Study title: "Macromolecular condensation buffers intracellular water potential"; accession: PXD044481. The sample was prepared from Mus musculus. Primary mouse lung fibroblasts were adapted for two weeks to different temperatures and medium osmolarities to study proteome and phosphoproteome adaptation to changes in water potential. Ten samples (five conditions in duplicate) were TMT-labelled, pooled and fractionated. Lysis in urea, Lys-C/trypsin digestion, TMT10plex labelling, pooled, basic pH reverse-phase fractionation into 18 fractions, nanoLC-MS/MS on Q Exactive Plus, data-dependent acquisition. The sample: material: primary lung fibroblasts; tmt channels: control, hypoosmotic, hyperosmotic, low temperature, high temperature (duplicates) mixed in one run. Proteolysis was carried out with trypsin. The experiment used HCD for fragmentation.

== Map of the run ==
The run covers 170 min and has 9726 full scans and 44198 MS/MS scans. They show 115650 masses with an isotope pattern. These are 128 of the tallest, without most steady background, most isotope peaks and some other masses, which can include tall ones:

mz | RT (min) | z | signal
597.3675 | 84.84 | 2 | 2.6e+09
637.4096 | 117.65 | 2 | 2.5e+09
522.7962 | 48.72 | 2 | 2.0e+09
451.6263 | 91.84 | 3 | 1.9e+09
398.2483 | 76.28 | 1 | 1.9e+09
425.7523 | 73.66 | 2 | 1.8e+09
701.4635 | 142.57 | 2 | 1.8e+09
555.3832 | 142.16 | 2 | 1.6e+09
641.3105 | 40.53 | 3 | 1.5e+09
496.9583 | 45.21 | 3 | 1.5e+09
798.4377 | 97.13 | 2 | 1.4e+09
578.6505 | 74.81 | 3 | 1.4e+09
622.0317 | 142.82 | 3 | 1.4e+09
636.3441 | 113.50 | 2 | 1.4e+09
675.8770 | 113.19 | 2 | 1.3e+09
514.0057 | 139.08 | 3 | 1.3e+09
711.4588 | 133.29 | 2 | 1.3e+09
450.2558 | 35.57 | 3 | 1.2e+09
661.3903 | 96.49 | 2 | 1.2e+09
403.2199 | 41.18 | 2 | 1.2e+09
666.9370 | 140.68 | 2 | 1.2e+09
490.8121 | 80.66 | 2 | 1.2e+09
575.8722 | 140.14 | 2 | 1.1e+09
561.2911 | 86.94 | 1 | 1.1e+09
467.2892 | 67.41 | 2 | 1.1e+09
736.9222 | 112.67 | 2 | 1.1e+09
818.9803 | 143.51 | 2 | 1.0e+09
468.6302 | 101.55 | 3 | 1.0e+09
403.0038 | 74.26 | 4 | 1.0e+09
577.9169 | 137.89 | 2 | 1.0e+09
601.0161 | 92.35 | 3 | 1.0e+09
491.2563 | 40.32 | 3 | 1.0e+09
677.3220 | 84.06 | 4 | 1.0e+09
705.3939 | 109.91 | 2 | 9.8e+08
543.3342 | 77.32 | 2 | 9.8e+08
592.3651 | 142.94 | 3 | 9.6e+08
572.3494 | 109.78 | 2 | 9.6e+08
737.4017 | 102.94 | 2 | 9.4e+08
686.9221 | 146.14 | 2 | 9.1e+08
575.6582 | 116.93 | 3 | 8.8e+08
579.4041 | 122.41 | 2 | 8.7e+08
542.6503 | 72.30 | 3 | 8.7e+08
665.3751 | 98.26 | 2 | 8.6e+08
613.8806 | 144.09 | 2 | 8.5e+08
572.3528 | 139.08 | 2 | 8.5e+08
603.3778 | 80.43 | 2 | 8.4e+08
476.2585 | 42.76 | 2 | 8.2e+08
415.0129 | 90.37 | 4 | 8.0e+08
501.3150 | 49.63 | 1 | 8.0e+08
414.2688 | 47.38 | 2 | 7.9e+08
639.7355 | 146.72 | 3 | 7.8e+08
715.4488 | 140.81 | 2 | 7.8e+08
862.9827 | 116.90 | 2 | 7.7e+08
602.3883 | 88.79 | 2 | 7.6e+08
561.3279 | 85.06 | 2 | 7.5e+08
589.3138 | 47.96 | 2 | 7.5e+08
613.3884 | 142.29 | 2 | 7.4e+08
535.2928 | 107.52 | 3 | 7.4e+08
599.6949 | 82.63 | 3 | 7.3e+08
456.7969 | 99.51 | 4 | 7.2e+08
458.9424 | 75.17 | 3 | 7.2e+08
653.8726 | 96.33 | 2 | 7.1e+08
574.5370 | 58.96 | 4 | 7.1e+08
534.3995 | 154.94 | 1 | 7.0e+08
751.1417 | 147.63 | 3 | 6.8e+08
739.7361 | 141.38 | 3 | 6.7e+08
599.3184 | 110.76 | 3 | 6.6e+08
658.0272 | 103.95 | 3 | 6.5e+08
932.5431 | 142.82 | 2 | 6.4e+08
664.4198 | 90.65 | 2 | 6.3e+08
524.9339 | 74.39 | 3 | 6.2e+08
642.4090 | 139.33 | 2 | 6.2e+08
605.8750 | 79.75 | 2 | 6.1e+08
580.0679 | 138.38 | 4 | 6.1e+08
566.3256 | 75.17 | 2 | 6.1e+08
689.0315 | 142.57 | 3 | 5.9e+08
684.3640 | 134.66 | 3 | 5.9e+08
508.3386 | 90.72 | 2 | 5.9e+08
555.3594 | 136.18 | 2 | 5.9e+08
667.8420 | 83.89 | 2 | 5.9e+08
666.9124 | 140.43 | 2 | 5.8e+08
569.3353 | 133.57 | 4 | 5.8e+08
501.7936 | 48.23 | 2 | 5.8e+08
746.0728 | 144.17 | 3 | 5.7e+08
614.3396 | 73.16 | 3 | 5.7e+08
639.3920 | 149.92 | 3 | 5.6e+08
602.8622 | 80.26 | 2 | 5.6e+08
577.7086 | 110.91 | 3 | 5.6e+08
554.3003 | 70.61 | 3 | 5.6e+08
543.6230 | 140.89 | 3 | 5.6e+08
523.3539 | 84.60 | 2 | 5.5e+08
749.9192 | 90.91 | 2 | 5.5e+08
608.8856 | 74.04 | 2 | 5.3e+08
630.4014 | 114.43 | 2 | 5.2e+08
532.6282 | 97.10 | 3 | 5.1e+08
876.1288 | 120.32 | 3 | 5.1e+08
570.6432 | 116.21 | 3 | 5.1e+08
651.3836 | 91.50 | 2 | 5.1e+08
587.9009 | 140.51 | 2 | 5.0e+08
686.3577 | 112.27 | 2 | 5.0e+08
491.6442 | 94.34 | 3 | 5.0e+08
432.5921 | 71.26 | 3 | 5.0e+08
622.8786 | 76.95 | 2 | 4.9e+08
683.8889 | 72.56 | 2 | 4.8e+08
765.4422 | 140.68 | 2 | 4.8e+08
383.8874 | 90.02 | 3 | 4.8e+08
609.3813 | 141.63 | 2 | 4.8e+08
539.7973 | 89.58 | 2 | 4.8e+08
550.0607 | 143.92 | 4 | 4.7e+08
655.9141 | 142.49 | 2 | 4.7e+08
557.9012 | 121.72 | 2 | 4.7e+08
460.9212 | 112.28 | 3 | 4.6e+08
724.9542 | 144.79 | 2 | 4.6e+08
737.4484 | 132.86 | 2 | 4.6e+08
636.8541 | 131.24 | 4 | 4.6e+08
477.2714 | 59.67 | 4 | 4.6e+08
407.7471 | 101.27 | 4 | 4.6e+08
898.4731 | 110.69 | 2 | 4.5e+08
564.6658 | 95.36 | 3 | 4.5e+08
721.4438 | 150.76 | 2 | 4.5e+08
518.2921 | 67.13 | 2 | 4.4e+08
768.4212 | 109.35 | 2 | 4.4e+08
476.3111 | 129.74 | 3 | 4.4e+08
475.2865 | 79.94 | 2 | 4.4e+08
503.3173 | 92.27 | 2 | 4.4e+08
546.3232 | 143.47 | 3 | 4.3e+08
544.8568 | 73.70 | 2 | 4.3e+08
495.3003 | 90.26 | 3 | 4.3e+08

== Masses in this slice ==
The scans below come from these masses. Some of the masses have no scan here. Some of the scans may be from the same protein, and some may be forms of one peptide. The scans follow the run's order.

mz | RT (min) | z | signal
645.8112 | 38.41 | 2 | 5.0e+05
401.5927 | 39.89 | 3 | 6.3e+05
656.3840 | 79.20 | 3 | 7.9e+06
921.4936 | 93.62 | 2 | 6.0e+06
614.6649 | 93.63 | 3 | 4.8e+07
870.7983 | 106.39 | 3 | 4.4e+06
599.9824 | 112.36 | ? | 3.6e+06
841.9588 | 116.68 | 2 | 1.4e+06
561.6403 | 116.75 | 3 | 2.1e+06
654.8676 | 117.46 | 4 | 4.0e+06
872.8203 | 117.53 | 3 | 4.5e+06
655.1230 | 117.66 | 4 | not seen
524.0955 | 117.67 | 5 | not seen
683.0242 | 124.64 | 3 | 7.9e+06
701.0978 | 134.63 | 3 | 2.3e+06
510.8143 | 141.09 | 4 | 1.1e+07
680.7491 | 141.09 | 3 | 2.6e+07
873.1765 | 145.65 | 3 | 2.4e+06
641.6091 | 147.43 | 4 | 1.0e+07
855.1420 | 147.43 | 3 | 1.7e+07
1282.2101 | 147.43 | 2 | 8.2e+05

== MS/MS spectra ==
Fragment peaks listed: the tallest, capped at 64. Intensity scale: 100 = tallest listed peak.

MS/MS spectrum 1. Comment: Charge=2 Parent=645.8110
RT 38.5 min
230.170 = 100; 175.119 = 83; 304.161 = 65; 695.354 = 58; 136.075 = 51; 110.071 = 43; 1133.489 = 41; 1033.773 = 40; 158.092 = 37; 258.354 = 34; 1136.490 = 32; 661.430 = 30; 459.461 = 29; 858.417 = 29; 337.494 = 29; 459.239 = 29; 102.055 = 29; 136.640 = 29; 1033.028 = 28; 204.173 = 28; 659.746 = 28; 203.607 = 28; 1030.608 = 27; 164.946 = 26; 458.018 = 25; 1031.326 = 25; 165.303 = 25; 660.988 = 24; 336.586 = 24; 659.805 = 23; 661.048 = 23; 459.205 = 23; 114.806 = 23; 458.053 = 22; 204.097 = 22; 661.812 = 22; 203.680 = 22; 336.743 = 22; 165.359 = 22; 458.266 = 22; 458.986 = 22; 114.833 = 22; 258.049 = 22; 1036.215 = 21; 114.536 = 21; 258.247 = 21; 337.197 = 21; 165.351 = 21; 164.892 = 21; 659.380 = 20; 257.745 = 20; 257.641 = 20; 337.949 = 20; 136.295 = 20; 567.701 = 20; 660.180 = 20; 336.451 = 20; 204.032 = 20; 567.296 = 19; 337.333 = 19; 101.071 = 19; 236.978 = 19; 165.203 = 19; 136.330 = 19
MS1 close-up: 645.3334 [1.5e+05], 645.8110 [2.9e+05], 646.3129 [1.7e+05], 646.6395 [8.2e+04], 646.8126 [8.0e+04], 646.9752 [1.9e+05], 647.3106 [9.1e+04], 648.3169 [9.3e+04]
Possible sequences:
1) (tmt)-YSSQYEER (prob. 98%)
From: Protein CASP (Cux1, P70403)
Peak labels:
* 230.170 = tag ion
* 175.119 = y1
* 304.161 = y2
* 695.354 = b4
* 136.075 = immonium Y
* 158.092 = y1-17
* 858.417 = b5
* 102.055 = immonium E
* 567.296 = b3
* 101.071 = immonium Q

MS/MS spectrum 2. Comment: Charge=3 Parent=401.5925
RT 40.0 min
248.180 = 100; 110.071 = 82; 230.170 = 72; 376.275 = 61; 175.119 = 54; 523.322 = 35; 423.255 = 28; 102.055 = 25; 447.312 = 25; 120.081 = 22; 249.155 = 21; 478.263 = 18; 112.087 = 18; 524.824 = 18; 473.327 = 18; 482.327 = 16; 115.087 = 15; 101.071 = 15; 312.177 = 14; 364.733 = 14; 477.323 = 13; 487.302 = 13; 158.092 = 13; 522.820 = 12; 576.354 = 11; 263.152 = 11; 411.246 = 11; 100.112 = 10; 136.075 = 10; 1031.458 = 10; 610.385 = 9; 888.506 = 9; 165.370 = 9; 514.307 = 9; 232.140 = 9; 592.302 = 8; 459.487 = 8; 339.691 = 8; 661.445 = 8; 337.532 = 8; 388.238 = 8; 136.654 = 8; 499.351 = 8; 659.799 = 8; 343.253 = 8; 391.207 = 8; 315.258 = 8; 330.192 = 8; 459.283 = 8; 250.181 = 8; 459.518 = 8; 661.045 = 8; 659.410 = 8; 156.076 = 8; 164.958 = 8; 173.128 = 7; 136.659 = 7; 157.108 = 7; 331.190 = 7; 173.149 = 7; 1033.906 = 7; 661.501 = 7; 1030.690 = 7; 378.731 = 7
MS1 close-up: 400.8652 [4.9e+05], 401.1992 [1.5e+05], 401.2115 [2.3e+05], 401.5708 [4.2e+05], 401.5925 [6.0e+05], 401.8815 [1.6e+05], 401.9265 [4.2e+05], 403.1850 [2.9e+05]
Possible sequences: no confident match

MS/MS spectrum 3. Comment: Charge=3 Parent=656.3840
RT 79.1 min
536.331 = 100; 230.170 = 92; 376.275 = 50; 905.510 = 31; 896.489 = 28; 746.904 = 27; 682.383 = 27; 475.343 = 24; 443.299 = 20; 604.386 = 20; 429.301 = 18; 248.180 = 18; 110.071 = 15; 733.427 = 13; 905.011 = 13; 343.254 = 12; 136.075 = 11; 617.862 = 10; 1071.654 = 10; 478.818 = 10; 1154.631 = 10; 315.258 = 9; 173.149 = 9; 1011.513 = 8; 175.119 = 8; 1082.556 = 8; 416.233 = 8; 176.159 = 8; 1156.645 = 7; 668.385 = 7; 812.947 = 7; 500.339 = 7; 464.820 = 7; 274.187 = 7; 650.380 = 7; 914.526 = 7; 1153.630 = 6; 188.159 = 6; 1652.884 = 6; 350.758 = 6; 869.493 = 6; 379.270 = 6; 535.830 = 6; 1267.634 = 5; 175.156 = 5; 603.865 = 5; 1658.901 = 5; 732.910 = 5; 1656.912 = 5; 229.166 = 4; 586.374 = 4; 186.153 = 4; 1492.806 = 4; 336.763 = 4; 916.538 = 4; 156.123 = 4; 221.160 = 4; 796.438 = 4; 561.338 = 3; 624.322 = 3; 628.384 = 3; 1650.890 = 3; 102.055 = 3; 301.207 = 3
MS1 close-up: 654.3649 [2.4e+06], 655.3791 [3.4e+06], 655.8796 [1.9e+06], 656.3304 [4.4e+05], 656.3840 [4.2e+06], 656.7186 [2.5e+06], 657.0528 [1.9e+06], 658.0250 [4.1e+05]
Possible sequences:
1) (tmt)-LK(tmt)GQADYEEVK(tmt) (prob. 99%)
From: Protein CASP (Cux1, P70403)
Peak labels:
* 536.331 = b6^2
* 230.170 = tag ion
* 376.275 = y1
* 896.489 = y5
* 746.904 = b9^2
* 682.383 = b8^2
* 475.343 = y2
* 443.299 = b4^2
* 604.386 = y3
* 733.427 = y4
* 343.254 = b1
* 136.075 = immonium Y
* 617.862 = b7^2
* 1071.654 = b6
* 478.818 = b5^2
* 315.258 = a1
* 1011.513 = y6
* 1082.556 = y7
* 812.947 = y10^2
* 650.380 = parent-18^3
* 350.758 = b2^2
* 379.270 = b3^2
* 1267.634 = y9
* 586.374 = y3-18
* 1492.806 = b9
* 796.438 = b10^2
* 102.055 = immonium E

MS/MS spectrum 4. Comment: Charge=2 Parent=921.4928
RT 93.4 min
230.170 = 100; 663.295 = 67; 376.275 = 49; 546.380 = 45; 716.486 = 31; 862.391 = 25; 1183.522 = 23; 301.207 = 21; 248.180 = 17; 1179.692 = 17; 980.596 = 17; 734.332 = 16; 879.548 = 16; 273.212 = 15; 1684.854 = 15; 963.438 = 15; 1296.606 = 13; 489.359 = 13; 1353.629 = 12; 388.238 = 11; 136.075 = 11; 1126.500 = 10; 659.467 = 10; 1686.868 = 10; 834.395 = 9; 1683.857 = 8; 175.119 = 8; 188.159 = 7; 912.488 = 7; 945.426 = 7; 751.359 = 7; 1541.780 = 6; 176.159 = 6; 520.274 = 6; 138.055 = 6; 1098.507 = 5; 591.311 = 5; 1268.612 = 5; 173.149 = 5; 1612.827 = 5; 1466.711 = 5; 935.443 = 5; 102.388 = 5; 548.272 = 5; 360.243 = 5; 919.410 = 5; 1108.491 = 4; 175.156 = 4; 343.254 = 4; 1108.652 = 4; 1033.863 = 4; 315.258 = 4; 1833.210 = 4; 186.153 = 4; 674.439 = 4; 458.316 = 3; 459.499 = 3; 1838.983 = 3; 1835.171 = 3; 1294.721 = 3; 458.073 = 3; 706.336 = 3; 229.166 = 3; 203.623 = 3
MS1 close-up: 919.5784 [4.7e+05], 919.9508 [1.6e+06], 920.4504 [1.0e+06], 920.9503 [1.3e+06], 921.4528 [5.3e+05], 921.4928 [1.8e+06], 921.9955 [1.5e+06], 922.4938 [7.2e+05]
Possible sequences:
1) (tmt)-ASC(cam)DAQTYGIGLK(tmt) (prob. 99%)
From: Electron transfer flavoprotein-ubiquinone oxidoreductase, mitochondrial (Etfdh, Q921G7)
Peak labels:
* 230.170 = tag ion
* 663.295 = b4
* 376.275 = y1
* 546.380 = y3
* 716.486 = y5
* 862.391 = b6
* 1183.522 = b9
* 301.207 = b1
* 1179.692 = y9
* 980.596 = y7
* 734.332 = b5
* 879.548 = y6
* 273.212 = a1
* 963.438 = b7
* 1296.606 = b10
* 489.359 = y2
* 1353.629 = b11
* 388.238 = b2
* 136.075 = immonium Y
* 1126.500 = b8
* 659.467 = y4
* 834.395 = a6
* 912.488 = parent-18^2
* 945.426 = b7-18
* 1541.780 = y12
* 520.274 = a3
* 1098.507 = a8
* 1268.612 = a10
* 1466.711 = b12
* 935.443 = a7
* 548.272 = b3
* 360.243 = a2
* 1108.491 = b8-18
* 1108.652 = y8
* 1294.721 = y10
* 706.336 = a5

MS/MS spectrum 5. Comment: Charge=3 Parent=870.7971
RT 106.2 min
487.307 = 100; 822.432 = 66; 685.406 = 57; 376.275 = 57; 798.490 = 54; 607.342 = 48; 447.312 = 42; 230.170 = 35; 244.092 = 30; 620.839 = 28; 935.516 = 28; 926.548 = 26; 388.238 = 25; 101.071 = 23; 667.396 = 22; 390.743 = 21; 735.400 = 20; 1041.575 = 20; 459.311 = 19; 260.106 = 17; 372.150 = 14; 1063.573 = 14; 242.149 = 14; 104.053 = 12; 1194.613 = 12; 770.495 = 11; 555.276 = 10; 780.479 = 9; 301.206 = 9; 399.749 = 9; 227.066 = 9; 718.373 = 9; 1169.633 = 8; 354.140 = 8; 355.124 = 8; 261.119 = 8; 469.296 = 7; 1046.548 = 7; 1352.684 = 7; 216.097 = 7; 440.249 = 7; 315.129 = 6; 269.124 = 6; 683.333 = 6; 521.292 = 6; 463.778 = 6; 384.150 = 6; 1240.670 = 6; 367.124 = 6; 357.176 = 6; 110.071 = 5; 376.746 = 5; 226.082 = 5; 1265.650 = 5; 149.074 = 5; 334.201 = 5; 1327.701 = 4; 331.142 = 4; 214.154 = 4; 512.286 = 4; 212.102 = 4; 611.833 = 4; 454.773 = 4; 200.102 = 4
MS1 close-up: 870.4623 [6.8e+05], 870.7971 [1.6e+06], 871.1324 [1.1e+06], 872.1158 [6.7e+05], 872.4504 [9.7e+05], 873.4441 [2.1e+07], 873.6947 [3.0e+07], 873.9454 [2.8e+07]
Possible sequences: no confident match

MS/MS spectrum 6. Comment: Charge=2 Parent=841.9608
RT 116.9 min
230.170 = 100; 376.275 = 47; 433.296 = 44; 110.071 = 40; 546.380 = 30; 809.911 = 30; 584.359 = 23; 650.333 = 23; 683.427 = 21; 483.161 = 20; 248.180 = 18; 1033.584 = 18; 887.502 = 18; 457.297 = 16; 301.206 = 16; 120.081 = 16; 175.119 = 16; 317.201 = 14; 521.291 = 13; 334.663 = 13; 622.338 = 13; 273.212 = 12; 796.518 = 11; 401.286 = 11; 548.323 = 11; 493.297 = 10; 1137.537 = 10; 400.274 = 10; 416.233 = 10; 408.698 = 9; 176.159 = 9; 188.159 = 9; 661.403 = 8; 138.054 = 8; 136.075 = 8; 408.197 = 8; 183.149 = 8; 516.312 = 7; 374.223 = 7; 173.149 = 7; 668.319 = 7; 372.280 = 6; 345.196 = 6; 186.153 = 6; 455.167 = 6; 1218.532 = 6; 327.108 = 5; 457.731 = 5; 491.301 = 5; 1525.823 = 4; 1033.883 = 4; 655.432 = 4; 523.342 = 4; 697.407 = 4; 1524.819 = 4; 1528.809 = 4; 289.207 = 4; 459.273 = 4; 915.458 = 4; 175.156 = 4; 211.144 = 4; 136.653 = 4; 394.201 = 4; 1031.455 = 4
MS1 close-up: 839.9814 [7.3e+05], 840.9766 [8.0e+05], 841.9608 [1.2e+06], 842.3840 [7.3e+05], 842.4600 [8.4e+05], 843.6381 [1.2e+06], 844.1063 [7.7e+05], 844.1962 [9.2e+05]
Possible sequences:
1) (tmt)-SGFEPGAFDGLK(tmt) (prob. 99%)
From: Biglycan (Bgn, P28653)
Peak labels:
* 230.170 = tag ion
* 376.275 = y1
* 546.380 = y3
* 650.333 = b4
* 1033.584 = y8
* 120.081 = immonium F
* 317.201 = b1
* 521.291 = b3
* 622.338 = a4
* 493.297 = a3
* 1137.537 = b9
* 661.403 = y4
* 374.223 = b2
* 289.207 = a1

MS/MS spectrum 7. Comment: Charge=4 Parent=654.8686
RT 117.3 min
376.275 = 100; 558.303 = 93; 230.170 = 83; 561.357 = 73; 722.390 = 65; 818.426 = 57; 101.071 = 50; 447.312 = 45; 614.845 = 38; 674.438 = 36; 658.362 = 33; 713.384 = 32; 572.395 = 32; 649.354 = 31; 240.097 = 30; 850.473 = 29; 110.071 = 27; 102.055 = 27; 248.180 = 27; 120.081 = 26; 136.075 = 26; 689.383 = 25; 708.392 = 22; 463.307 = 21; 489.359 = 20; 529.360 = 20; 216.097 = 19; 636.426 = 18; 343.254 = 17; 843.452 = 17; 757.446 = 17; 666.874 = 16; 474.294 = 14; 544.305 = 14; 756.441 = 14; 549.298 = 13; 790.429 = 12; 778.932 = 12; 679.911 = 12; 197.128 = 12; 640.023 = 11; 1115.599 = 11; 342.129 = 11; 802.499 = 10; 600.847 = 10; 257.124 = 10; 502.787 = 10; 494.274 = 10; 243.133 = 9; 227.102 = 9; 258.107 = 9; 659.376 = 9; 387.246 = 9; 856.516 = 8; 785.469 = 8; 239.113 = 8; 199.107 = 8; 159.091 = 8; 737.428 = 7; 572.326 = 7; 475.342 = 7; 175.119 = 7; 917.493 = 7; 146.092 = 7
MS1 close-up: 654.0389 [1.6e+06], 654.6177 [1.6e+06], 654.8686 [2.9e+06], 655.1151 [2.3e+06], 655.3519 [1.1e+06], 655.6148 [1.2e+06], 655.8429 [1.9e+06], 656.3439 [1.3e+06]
Possible sequences:
1) (tmt)-LRENSASQISQLEQQLNAK(tmt) at M+1 (prob. 99%)
From: Protein CASP (Cux1, P70403)
Peak labels:
* 376.275 = y1
* 558.303 = b8^2
* 230.170 = tag ion
* 561.357 = y3
* 722.390 = b11^2
* 101.071 = immonium Q
* 447.312 = y2
* 614.845 = b9^2
* 674.438 = y4
* 658.362 = b10^2
* 713.384 = b11-18^2
* 649.354 = b10-18^2
* 240.097 = int EQ-18
* 102.055 = immonium E
* 216.097 = int SQ
* 343.254 = b1
* 843.452 = b13^2
* 549.298 = b8-18^2
* 778.932 = b12^2
* 1115.599 = b8
* 802.499 = y5
* 257.124 = int QQ
* 494.274 = b7^2
* 243.133 = int LE
* 258.107 = int EQ
* 785.469 = y5-17

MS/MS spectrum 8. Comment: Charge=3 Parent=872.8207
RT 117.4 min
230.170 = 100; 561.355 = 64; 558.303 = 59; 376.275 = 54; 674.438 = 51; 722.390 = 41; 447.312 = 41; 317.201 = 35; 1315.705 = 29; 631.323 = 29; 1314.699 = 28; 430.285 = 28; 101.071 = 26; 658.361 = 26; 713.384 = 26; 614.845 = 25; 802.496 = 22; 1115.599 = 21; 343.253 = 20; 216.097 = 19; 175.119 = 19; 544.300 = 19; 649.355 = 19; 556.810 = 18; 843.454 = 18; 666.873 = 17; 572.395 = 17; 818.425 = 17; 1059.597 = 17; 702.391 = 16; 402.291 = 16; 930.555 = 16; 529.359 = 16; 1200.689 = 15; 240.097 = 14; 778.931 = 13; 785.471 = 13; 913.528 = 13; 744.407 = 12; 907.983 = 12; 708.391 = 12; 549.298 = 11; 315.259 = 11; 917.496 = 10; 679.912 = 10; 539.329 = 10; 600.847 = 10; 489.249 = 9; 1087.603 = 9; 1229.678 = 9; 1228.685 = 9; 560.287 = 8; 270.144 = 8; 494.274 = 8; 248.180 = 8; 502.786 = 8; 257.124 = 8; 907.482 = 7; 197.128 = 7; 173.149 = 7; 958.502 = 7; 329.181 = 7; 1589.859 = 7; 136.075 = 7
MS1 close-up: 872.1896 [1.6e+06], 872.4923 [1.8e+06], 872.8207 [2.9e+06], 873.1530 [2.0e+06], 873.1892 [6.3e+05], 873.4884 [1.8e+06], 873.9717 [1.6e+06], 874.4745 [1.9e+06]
Possible sequences:
1) (tmt)-LRENSASQISQLEQQLNAK(tmt) at M+1 (prob. 99%)
From: Protein CASP (Cux1, P70403)
Peak labels:
* 230.170 = tag ion
* 561.355 = y3
* 558.303 = b8^2
* 376.275 = y1
* 674.438 = y4
* 722.390 = b11^2
* 447.312 = y2
* 1315.705 = b10
* 430.285 = y2-17
* 101.071 = immonium Q
* 658.361 = b10^2
* 713.384 = b11-18^2
* 614.845 = b9^2
* 802.496 = y5
* 1115.599 = b8
* 343.253 = b1
* 216.097 = int SQ
* 649.355 = b10-18^2
* 843.454 = b13^2
* 1059.597 = y7
* 930.555 = y6
* 1200.689 = a9
* 778.931 = b12^2
* 785.471 = y5-17
* 913.528 = y6-17
* 907.983 = b14^2 iso1
* 549.298 = b8-18^2
* 315.259 = a1
* 1087.603 = a8
* 1229.678 = b9 iso1
* 1228.685 = b9
* 494.274 = b7^2
* 257.124 = int QQ
* 907.482 = b14^2
* 329.181 = int SQI

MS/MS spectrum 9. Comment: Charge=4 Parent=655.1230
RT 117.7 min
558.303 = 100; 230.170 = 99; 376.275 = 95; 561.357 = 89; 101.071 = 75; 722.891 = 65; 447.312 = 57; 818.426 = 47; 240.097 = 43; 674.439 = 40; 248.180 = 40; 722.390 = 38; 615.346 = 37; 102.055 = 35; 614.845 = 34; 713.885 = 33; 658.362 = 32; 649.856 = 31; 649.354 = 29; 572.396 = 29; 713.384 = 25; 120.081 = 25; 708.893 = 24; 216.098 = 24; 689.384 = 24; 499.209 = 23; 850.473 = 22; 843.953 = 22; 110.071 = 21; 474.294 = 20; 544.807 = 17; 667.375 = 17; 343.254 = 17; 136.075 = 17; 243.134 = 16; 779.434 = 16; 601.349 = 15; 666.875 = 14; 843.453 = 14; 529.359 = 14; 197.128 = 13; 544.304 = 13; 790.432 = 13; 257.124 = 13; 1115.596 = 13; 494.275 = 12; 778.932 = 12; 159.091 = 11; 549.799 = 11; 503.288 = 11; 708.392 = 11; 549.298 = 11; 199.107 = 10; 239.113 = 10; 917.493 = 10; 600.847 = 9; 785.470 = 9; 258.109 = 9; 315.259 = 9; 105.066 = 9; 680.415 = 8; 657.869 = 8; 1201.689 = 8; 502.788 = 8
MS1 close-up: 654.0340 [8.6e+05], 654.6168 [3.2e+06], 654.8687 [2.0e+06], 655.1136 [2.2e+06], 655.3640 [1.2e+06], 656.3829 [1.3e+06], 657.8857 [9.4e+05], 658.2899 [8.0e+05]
Possible sequences:
1) (tmt)-LRENSASQISQLEQQLNAK(tmt) at M+2 (prob. 90%)
From: Protein CASP (Cux1, P70403)
Peak labels:
* 558.303 = b8^2
* 230.170 = tag ion
* 376.275 = y1
* 561.357 = y3
* 101.071 = immonium Q
* 722.891 = b11^2 iso1
* 447.312 = y2
* 240.097 = int EQ-18
* 674.439 = y4
* 722.390 = b11^2
* 615.346 = b9^2 iso1
* 102.055 = immonium E
* 614.845 = b9^2
* 713.885 = b11-18^2 iso1
* 658.362 = b10^2
* 649.856 = b10-18^2 iso1
* 649.354 = b10-18^2
* 713.384 = b11-18^2
* 216.098 = int SQ
* 843.953 = b13^2 iso1
* 343.254 = b1
* 243.134 = int LE
* 779.434 = b12^2 iso1
* 843.453 = b13^2
* 257.124 = int QQ
* 1115.596 = b8
* 494.275 = b7^2
* 778.932 = b12^2
* 549.799 = b8-18^2 iso1
* 549.298 = b8-18^2
* 785.470 = y5-17
* 258.109 = int EQ
* 315.259 = a1

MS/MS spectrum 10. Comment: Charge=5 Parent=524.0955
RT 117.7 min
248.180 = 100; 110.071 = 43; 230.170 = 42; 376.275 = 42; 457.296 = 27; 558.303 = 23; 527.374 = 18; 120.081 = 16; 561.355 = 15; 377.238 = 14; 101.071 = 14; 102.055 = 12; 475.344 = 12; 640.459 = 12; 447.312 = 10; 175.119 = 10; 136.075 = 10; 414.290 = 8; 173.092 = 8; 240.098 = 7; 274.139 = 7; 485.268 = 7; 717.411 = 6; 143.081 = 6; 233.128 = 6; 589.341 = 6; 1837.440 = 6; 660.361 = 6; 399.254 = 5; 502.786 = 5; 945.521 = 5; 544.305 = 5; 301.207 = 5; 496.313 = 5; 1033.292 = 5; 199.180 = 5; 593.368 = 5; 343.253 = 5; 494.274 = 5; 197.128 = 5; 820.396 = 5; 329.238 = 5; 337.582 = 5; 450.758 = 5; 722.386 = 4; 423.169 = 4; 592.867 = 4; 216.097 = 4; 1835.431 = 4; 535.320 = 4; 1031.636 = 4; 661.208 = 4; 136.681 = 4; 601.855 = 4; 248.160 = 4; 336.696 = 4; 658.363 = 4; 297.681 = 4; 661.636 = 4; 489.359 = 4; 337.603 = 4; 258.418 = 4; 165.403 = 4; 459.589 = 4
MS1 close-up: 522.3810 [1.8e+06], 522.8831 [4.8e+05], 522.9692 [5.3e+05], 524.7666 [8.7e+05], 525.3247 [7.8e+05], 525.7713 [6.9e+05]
Possible sequences:
1) (tmt)-LRENSASQISQLEQQLNAK(tmt) at M+1 (prob. 98%)
From: Protein CASP (Cux1, P70403)
Peak labels:
* 230.170 = tag ion
* 376.275 = y1
* 558.303 = b8^2
* 561.355 = y3
* 101.071 = immonium Q
* 102.055 = immonium E
* 447.312 = y2
* 485.268 = b7-18^2
* 343.253 = b1
* 494.274 = b7^2
* 450.758 = b6^2
* 722.386 = b11^2
* 658.363 = b10^2

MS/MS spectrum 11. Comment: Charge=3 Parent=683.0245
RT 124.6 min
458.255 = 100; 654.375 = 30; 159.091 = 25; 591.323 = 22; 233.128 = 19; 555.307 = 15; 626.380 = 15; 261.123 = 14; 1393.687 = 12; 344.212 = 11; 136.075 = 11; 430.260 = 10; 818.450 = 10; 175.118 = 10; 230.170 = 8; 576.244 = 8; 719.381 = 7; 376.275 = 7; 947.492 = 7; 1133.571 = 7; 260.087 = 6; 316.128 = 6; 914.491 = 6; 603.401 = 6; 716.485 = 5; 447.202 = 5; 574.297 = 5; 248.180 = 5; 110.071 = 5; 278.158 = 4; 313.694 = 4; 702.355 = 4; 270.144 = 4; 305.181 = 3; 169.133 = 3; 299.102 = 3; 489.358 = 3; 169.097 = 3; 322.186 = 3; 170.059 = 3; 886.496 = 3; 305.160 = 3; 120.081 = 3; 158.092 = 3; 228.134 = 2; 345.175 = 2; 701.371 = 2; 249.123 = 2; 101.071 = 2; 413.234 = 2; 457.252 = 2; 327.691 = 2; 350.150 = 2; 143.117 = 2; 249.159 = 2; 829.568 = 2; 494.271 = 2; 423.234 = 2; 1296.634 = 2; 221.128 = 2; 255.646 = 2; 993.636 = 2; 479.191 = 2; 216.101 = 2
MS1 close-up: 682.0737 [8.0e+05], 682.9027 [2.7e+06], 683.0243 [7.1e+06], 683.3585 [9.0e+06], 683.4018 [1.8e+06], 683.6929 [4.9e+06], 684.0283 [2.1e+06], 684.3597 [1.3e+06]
Possible sequences:
1) (tmt)-NNPVPYWEVQPATFR (prob. 99%)
From: Biglycan (Bgn, P28653)
Peak labels:
* 458.255 = b2
* 654.375 = b4
* 159.091 = immonium W
* 591.323 = y5
* 233.128 = int PY-28
* 555.307 = b3
* 626.380 = a4
* 261.123 = int PY
* 1393.687 = y11
* 344.212 = b1
* 136.075 = immonium Y
* 430.260 = a2
* 818.450 = y7
* 175.118 = y1
* 230.170 = tag ion
* 576.244 = int PYWE
* 719.381 = y6
* 947.492 = y8
* 1133.571 = y9
* 316.128 = int WE
* 914.491 = b6
* 447.202 = int PYW
* 574.297 = y5-17
* 702.355 = y6-17
* 270.144 = int PAT
* 169.097 = int PA
* 322.186 = y2
* 886.496 = a6
* 305.160 = y2-17
* 120.081 = immonium F
* 158.092 = y1-17
* 228.134 = int VQ
* 701.371 = y6-18
* 249.123 = int TF
* 101.071 = immonium Q
* 350.150 = int YW
* 494.271 = y4
* 423.234 = y3
* 1296.634 = y10
* 221.128 = int TF-28
* 479.191 = int YWE

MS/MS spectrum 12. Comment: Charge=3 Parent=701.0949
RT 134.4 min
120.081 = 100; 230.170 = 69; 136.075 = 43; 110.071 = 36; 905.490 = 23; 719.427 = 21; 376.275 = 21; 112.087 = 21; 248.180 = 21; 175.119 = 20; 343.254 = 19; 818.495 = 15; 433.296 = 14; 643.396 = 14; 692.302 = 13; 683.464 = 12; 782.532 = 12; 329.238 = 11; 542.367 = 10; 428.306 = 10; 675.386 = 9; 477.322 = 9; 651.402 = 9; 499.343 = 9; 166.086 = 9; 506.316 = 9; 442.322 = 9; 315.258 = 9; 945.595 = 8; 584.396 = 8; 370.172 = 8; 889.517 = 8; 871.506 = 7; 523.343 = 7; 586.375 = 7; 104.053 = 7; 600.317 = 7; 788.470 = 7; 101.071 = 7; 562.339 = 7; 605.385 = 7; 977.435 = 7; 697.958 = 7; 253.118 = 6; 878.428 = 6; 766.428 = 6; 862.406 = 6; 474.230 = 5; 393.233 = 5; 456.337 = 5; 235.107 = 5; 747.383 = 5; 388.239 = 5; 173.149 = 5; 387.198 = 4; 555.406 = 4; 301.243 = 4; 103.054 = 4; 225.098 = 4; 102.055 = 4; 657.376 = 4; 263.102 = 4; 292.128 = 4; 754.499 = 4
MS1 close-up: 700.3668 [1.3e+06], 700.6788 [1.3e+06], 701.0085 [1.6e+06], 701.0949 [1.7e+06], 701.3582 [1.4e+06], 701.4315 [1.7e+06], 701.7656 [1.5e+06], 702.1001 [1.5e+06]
Possible sequences:
1) (tmt)-LLQVVYLHSNNITK(tmt) at M+1 (prob. 90%)
From: Biglycan (Bgn, P28653)
Peak labels:
* 230.170 = tag ion
* 136.075 = immonium Y
* 110.071 = immonium H
* 376.275 = y1
* 343.254 = b1
* 818.495 = y5
* 683.464 = b4
* 782.532 = b5
* 477.322 = y2
* 315.258 = a1
* 945.595 = b6
* 584.396 = b3
* 101.071 = immonium Q
* 456.337 = b2

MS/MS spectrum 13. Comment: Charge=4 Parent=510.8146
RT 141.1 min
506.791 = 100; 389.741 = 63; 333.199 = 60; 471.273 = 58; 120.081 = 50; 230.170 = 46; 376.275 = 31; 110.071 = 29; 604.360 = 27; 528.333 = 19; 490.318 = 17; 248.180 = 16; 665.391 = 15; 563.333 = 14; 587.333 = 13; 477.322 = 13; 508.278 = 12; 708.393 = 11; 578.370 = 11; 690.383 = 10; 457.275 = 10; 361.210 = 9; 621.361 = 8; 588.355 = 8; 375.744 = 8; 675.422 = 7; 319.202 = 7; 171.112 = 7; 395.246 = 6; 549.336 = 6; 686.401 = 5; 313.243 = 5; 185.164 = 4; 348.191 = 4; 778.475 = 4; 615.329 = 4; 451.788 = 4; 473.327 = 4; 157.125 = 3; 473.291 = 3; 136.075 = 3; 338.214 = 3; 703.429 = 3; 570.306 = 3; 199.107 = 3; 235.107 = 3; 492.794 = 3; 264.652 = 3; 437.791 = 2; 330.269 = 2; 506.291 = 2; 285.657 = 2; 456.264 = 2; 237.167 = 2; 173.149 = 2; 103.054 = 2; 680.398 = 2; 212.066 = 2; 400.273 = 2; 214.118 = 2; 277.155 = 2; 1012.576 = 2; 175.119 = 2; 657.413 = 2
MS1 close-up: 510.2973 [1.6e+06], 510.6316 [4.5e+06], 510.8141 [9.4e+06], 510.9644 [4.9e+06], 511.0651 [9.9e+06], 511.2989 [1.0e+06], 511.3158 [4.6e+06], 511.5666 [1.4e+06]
Possible sequences:
1) (tmt)-GLQHLYALVLVNNK(tmt) (prob. 99%)
From: Biglycan (Bgn, P28653)
Peak labels:
* 506.791 = b7^2
* 389.741 = b5^2
* 333.199 = b4^2
* 471.273 = b6^2
* 230.170 = tag ion
* 376.275 = y1
* 110.071 = immonium H
* 604.360 = y3
* 528.333 = b3
* 490.318 = y2
* 665.391 = b4
* 563.333 = b8^2
* 587.333 = y3-17
* 686.401 = y4-17
* 348.191 = int LYA
* 778.475 = b5
* 473.291 = y2-17
* 136.075 = immonium Y
* 703.429 = y4
* 235.107 = int YA
* 400.273 = b2
* 214.118 = int VN
* 277.155 = int LY
* 1012.576 = b7

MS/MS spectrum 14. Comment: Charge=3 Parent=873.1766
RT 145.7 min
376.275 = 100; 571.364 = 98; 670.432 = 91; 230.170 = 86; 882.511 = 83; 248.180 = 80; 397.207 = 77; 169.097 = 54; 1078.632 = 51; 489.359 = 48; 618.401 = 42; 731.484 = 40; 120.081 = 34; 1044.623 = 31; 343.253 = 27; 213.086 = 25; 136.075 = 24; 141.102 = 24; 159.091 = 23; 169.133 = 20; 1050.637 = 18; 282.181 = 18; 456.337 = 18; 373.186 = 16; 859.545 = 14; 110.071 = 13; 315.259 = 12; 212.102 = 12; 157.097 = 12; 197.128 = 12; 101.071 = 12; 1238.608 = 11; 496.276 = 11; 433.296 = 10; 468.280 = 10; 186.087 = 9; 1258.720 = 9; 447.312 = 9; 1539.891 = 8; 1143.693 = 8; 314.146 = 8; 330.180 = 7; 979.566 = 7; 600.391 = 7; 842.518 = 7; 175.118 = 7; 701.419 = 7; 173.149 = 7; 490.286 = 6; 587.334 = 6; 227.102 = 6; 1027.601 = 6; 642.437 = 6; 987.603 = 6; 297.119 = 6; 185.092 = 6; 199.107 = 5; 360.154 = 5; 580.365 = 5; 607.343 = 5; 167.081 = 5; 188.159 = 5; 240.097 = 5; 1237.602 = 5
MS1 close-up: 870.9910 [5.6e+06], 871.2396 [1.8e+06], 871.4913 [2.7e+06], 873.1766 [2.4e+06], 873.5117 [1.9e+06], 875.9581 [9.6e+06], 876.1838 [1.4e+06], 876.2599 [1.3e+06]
Possible sequences:
1) (tmt)-LIDVPDPVPALDVGQQLEIK(tmt) (prob. 99%)
From: Protein CASP (Cux1, P70403)
Peak labels:
* 376.275 = y1
* 571.364 = b3
* 670.432 = b4
* 230.170 = tag ion
* 882.511 = b6
* 397.207 = int PALD
* 169.097 = int PA
* 1078.632 = b8
* 489.359 = y2
* 618.401 = y3
* 731.484 = y4
* 1044.623 = y7
* 343.253 = b1
* 213.086 = int PD
* 141.102 = int PA-28
* 169.133 = int VP-28
* 1050.637 = a8
* 282.181 = int PAL
* 456.337 = b2
* 859.545 = y5
* 315.259 = a1
* 157.097 = int VG
* 197.128 = int VP
* 101.071 = immonium Q
* 496.276 = int PALDV
* 186.087 = int GQ
* 1258.720 = y9
* 1539.891 = y12
* 1143.693 = y8
* 314.146 = int GQQ
* 979.566 = b7
* 600.391 = y3-18
* 842.518 = y5-17
* 1027.601 = y7-17
* 642.437 = a4
* 987.603 = y6
* 185.092 = int PD-28

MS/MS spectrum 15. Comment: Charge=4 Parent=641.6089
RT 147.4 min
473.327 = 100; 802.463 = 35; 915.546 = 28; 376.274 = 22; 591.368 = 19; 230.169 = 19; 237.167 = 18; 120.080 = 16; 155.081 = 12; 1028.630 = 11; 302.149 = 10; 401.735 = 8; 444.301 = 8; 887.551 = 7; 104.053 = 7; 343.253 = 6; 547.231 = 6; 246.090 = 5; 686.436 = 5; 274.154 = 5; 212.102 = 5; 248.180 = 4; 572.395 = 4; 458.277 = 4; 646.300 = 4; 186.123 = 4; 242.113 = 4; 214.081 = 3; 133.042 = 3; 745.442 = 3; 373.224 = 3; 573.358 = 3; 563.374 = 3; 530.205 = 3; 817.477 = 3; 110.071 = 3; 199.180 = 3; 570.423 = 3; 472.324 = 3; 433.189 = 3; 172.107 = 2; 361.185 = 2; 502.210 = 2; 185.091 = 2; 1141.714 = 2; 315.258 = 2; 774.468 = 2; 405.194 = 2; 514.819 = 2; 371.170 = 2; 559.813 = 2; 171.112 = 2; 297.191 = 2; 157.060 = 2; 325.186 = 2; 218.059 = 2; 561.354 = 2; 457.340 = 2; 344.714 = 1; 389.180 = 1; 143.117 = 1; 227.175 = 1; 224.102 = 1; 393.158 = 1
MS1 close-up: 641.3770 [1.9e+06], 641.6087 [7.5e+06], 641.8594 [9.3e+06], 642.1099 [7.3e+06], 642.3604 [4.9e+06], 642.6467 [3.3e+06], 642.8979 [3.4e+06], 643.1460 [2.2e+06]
Possible sequences:
1) (tmt)-LTFPGGLLIGC(cam)SPGFMNVPK(tmt) (prob. 99%)
From: Electron transfer flavoprotein-ubiquinone oxidoreductase, mitochondrial (Etfdh, Q921G7)
Peak labels:
* 473.327 = y2
* 802.463 = b6
* 915.546 = b7
* 376.274 = y1
* 591.368 = b3
* 230.169 = tag ion
* 237.167 = y2^2
* 120.080 = immonium F
* 155.081 = int PG
* 1028.630 = b8
* 302.149 = int FPG
* 444.301 = b2
* 887.551 = a7
* 104.053 = immonium M
* 343.253 = b1
* 547.231 = int PGFMN
* 246.090 = int MN
* 686.436 = y4
* 212.102 = int PGG
* 572.395 = y3
* 646.300 = int PGFMNV
* 242.113 = int SPG
* 133.042 = immonium C(cam)
* 745.442 = b5
* 573.358 = b3-18
* 563.374 = a3
* 817.477 = y5
* 199.180 = int LL-28
* 433.189 = int PGFM
* 185.091 = int SP
* 1141.714 = b9
* 315.258 = a1
* 774.468 = a6
* 559.813 = y8^2
* 171.112 = int GL
* 325.186 = int PGGL
* 218.059 = int GC(cam)
* 389.180 = int SPGF
* 143.117 = int GL-28
* 227.175 = int LL
* 224.102 = int SPG-18
* 393.158 = int FMN

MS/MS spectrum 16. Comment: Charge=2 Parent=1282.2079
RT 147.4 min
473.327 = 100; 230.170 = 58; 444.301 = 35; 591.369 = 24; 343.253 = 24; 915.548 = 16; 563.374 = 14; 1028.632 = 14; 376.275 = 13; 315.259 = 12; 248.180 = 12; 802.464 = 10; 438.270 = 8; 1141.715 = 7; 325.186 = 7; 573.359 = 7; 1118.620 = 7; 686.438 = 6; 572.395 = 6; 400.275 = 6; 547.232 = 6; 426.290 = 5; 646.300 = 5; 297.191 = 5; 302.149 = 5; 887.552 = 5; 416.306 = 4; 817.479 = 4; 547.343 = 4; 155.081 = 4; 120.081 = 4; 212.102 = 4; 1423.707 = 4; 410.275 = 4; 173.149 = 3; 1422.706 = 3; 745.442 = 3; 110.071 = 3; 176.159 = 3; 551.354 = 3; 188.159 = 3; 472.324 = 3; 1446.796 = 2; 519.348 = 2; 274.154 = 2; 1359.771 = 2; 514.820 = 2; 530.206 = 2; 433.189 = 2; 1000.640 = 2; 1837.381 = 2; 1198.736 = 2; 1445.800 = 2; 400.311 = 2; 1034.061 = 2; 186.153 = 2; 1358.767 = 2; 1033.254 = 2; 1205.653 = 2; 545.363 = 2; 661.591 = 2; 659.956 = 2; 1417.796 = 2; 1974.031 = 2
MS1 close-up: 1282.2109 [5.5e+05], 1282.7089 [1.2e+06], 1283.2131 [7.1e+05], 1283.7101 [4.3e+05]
Same neutral mass as scan 15, at another charge and at about the same time. Shared peaks include scan 15's b7, b8, b9, y1, y2, y3, y4 and y5.
Possible sequences:
1) (tmt)-LTFPGGLLIGC(cam)SPGFMNVPK(tmt) (prob. 99%)
From: Electron transfer flavoprotein-ubiquinone oxidoreductase, mitochondrial (Etfdh, Q921G7)
Peak labels:
* 473.327 = y2
* 230.170 = tag ion
* 444.301 = b2
* 591.369 = b3
* 343.253 = b1
* 915.548 = b7
* 563.374 = a3
* 1028.632 = b8
* 376.275 = y1
* 315.259 = a1
* 802.464 = b6
* 438.270 = int PGGLL
* 1141.715 = b9
* 325.186 = int PGGL
* 573.359 = b3-18
* 1118.620 = y8
* 686.438 = y4
* 572.395 = y3
* 547.232 = int PGFMN
* 426.290 = b2-18
* 646.300 = int PGFMNV
* 302.149 = int FPG
* 887.552 = a7
* 416.306 = a2
* 817.479 = y5
* 155.081 = int PG
* 120.081 = immonium F
* 212.102 = int PGG
* 1423.707 = y11 iso1
* 1422.706 = y11
* 745.442 = b5
* 551.354 = int PGGLLI
* 1446.796 = b12 iso1
* 1359.771 = b11 iso1
* 433.189 = int PGFM
* 1000.640 = a8
* 1198.736 = b10
* 1445.800 = b12
* 1358.767 = b11
* 1205.653 = y9
* 1417.796 = a12

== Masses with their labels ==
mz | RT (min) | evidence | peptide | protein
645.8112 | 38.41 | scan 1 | (tmt)-YSSQYEER | Cux1
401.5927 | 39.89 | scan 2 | unlabelled | -
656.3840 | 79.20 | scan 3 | (tmt)-LK(tmt)GQADYEEVK(tmt) | Cux1
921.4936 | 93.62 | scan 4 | (tmt)-ASC(cam)DAQTYGIGLK(tmt) | Etfdh
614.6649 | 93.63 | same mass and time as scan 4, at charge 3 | (tmt)-ASC(cam)DAQTYGIGLK(tmt) | Etfdh
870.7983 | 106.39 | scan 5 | unlabelled | -
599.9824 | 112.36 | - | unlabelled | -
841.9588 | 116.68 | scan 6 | (tmt)-SGFEPGAFDGLK(tmt) | Bgn
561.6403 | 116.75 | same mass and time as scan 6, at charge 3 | (tmt)-SGFEPGAFDGLK(tmt) | Bgn
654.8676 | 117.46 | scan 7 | (tmt)-LRENSASQISQLEQQLNAK(tmt) at M+1 | Cux1
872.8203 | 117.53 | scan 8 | (tmt)-LRENSASQISQLEQQLNAK(tmt) at M+1 | Cux1
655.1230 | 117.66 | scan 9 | (tmt)-LRENSASQISQLEQQLNAK(tmt) at M+2 | Cux1
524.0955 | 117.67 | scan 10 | (tmt)-LRENSASQISQLEQQLNAK(tmt) at M+1 | Cux1
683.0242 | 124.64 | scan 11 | (tmt)-NNPVPYWEVQPATFR | Bgn
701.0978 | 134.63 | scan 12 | (tmt)-LLQVVYLHSNNITK(tmt) at M+1 | Bgn
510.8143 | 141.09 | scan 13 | (tmt)-GLQHLYALVLVNNK(tmt) | Bgn
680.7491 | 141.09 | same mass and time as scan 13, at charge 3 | (tmt)-GLQHLYALVLVNNK(tmt) | Bgn
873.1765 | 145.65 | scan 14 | (tmt)-LIDVPDPVPALDVGQQLEIK(tmt) | Cux1
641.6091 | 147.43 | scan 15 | (tmt)-LTFPGGLLIGC(cam)SPGFMNVPK(tmt) | Etfdh
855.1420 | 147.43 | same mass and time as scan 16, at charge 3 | (tmt)-LTFPGGLLIGC(cam)SPGFMNVPK(tmt) | Etfdh
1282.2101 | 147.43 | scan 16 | (tmt)-LTFPGGLLIGC(cam)SPGFMNVPK(tmt) | Etfdh

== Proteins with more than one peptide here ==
- Scans 1, 3, 7, 8, 9, 10 and 14: 4 peptides of Protein CASP (Cux1, P70403). These scans cover residues 96-115, 327-345, 356-366 and 571-578 of its 678 residues.
- Scans 4, 15 and 16: 2 peptides of Electron transfer flavoprotein-ubiquinone oxidoreductase, mitochondrial (Etfdh, Q921G7). These scans cover residues 263-275 and 376-395 of its 616 residues.
- Scans 6, 11, 12 and 13: 4 peptides of Biglycan (Bgn, P28653). These scans cover residues 113-126, 199-210, 302-315 and 340-354 of its 369 residues.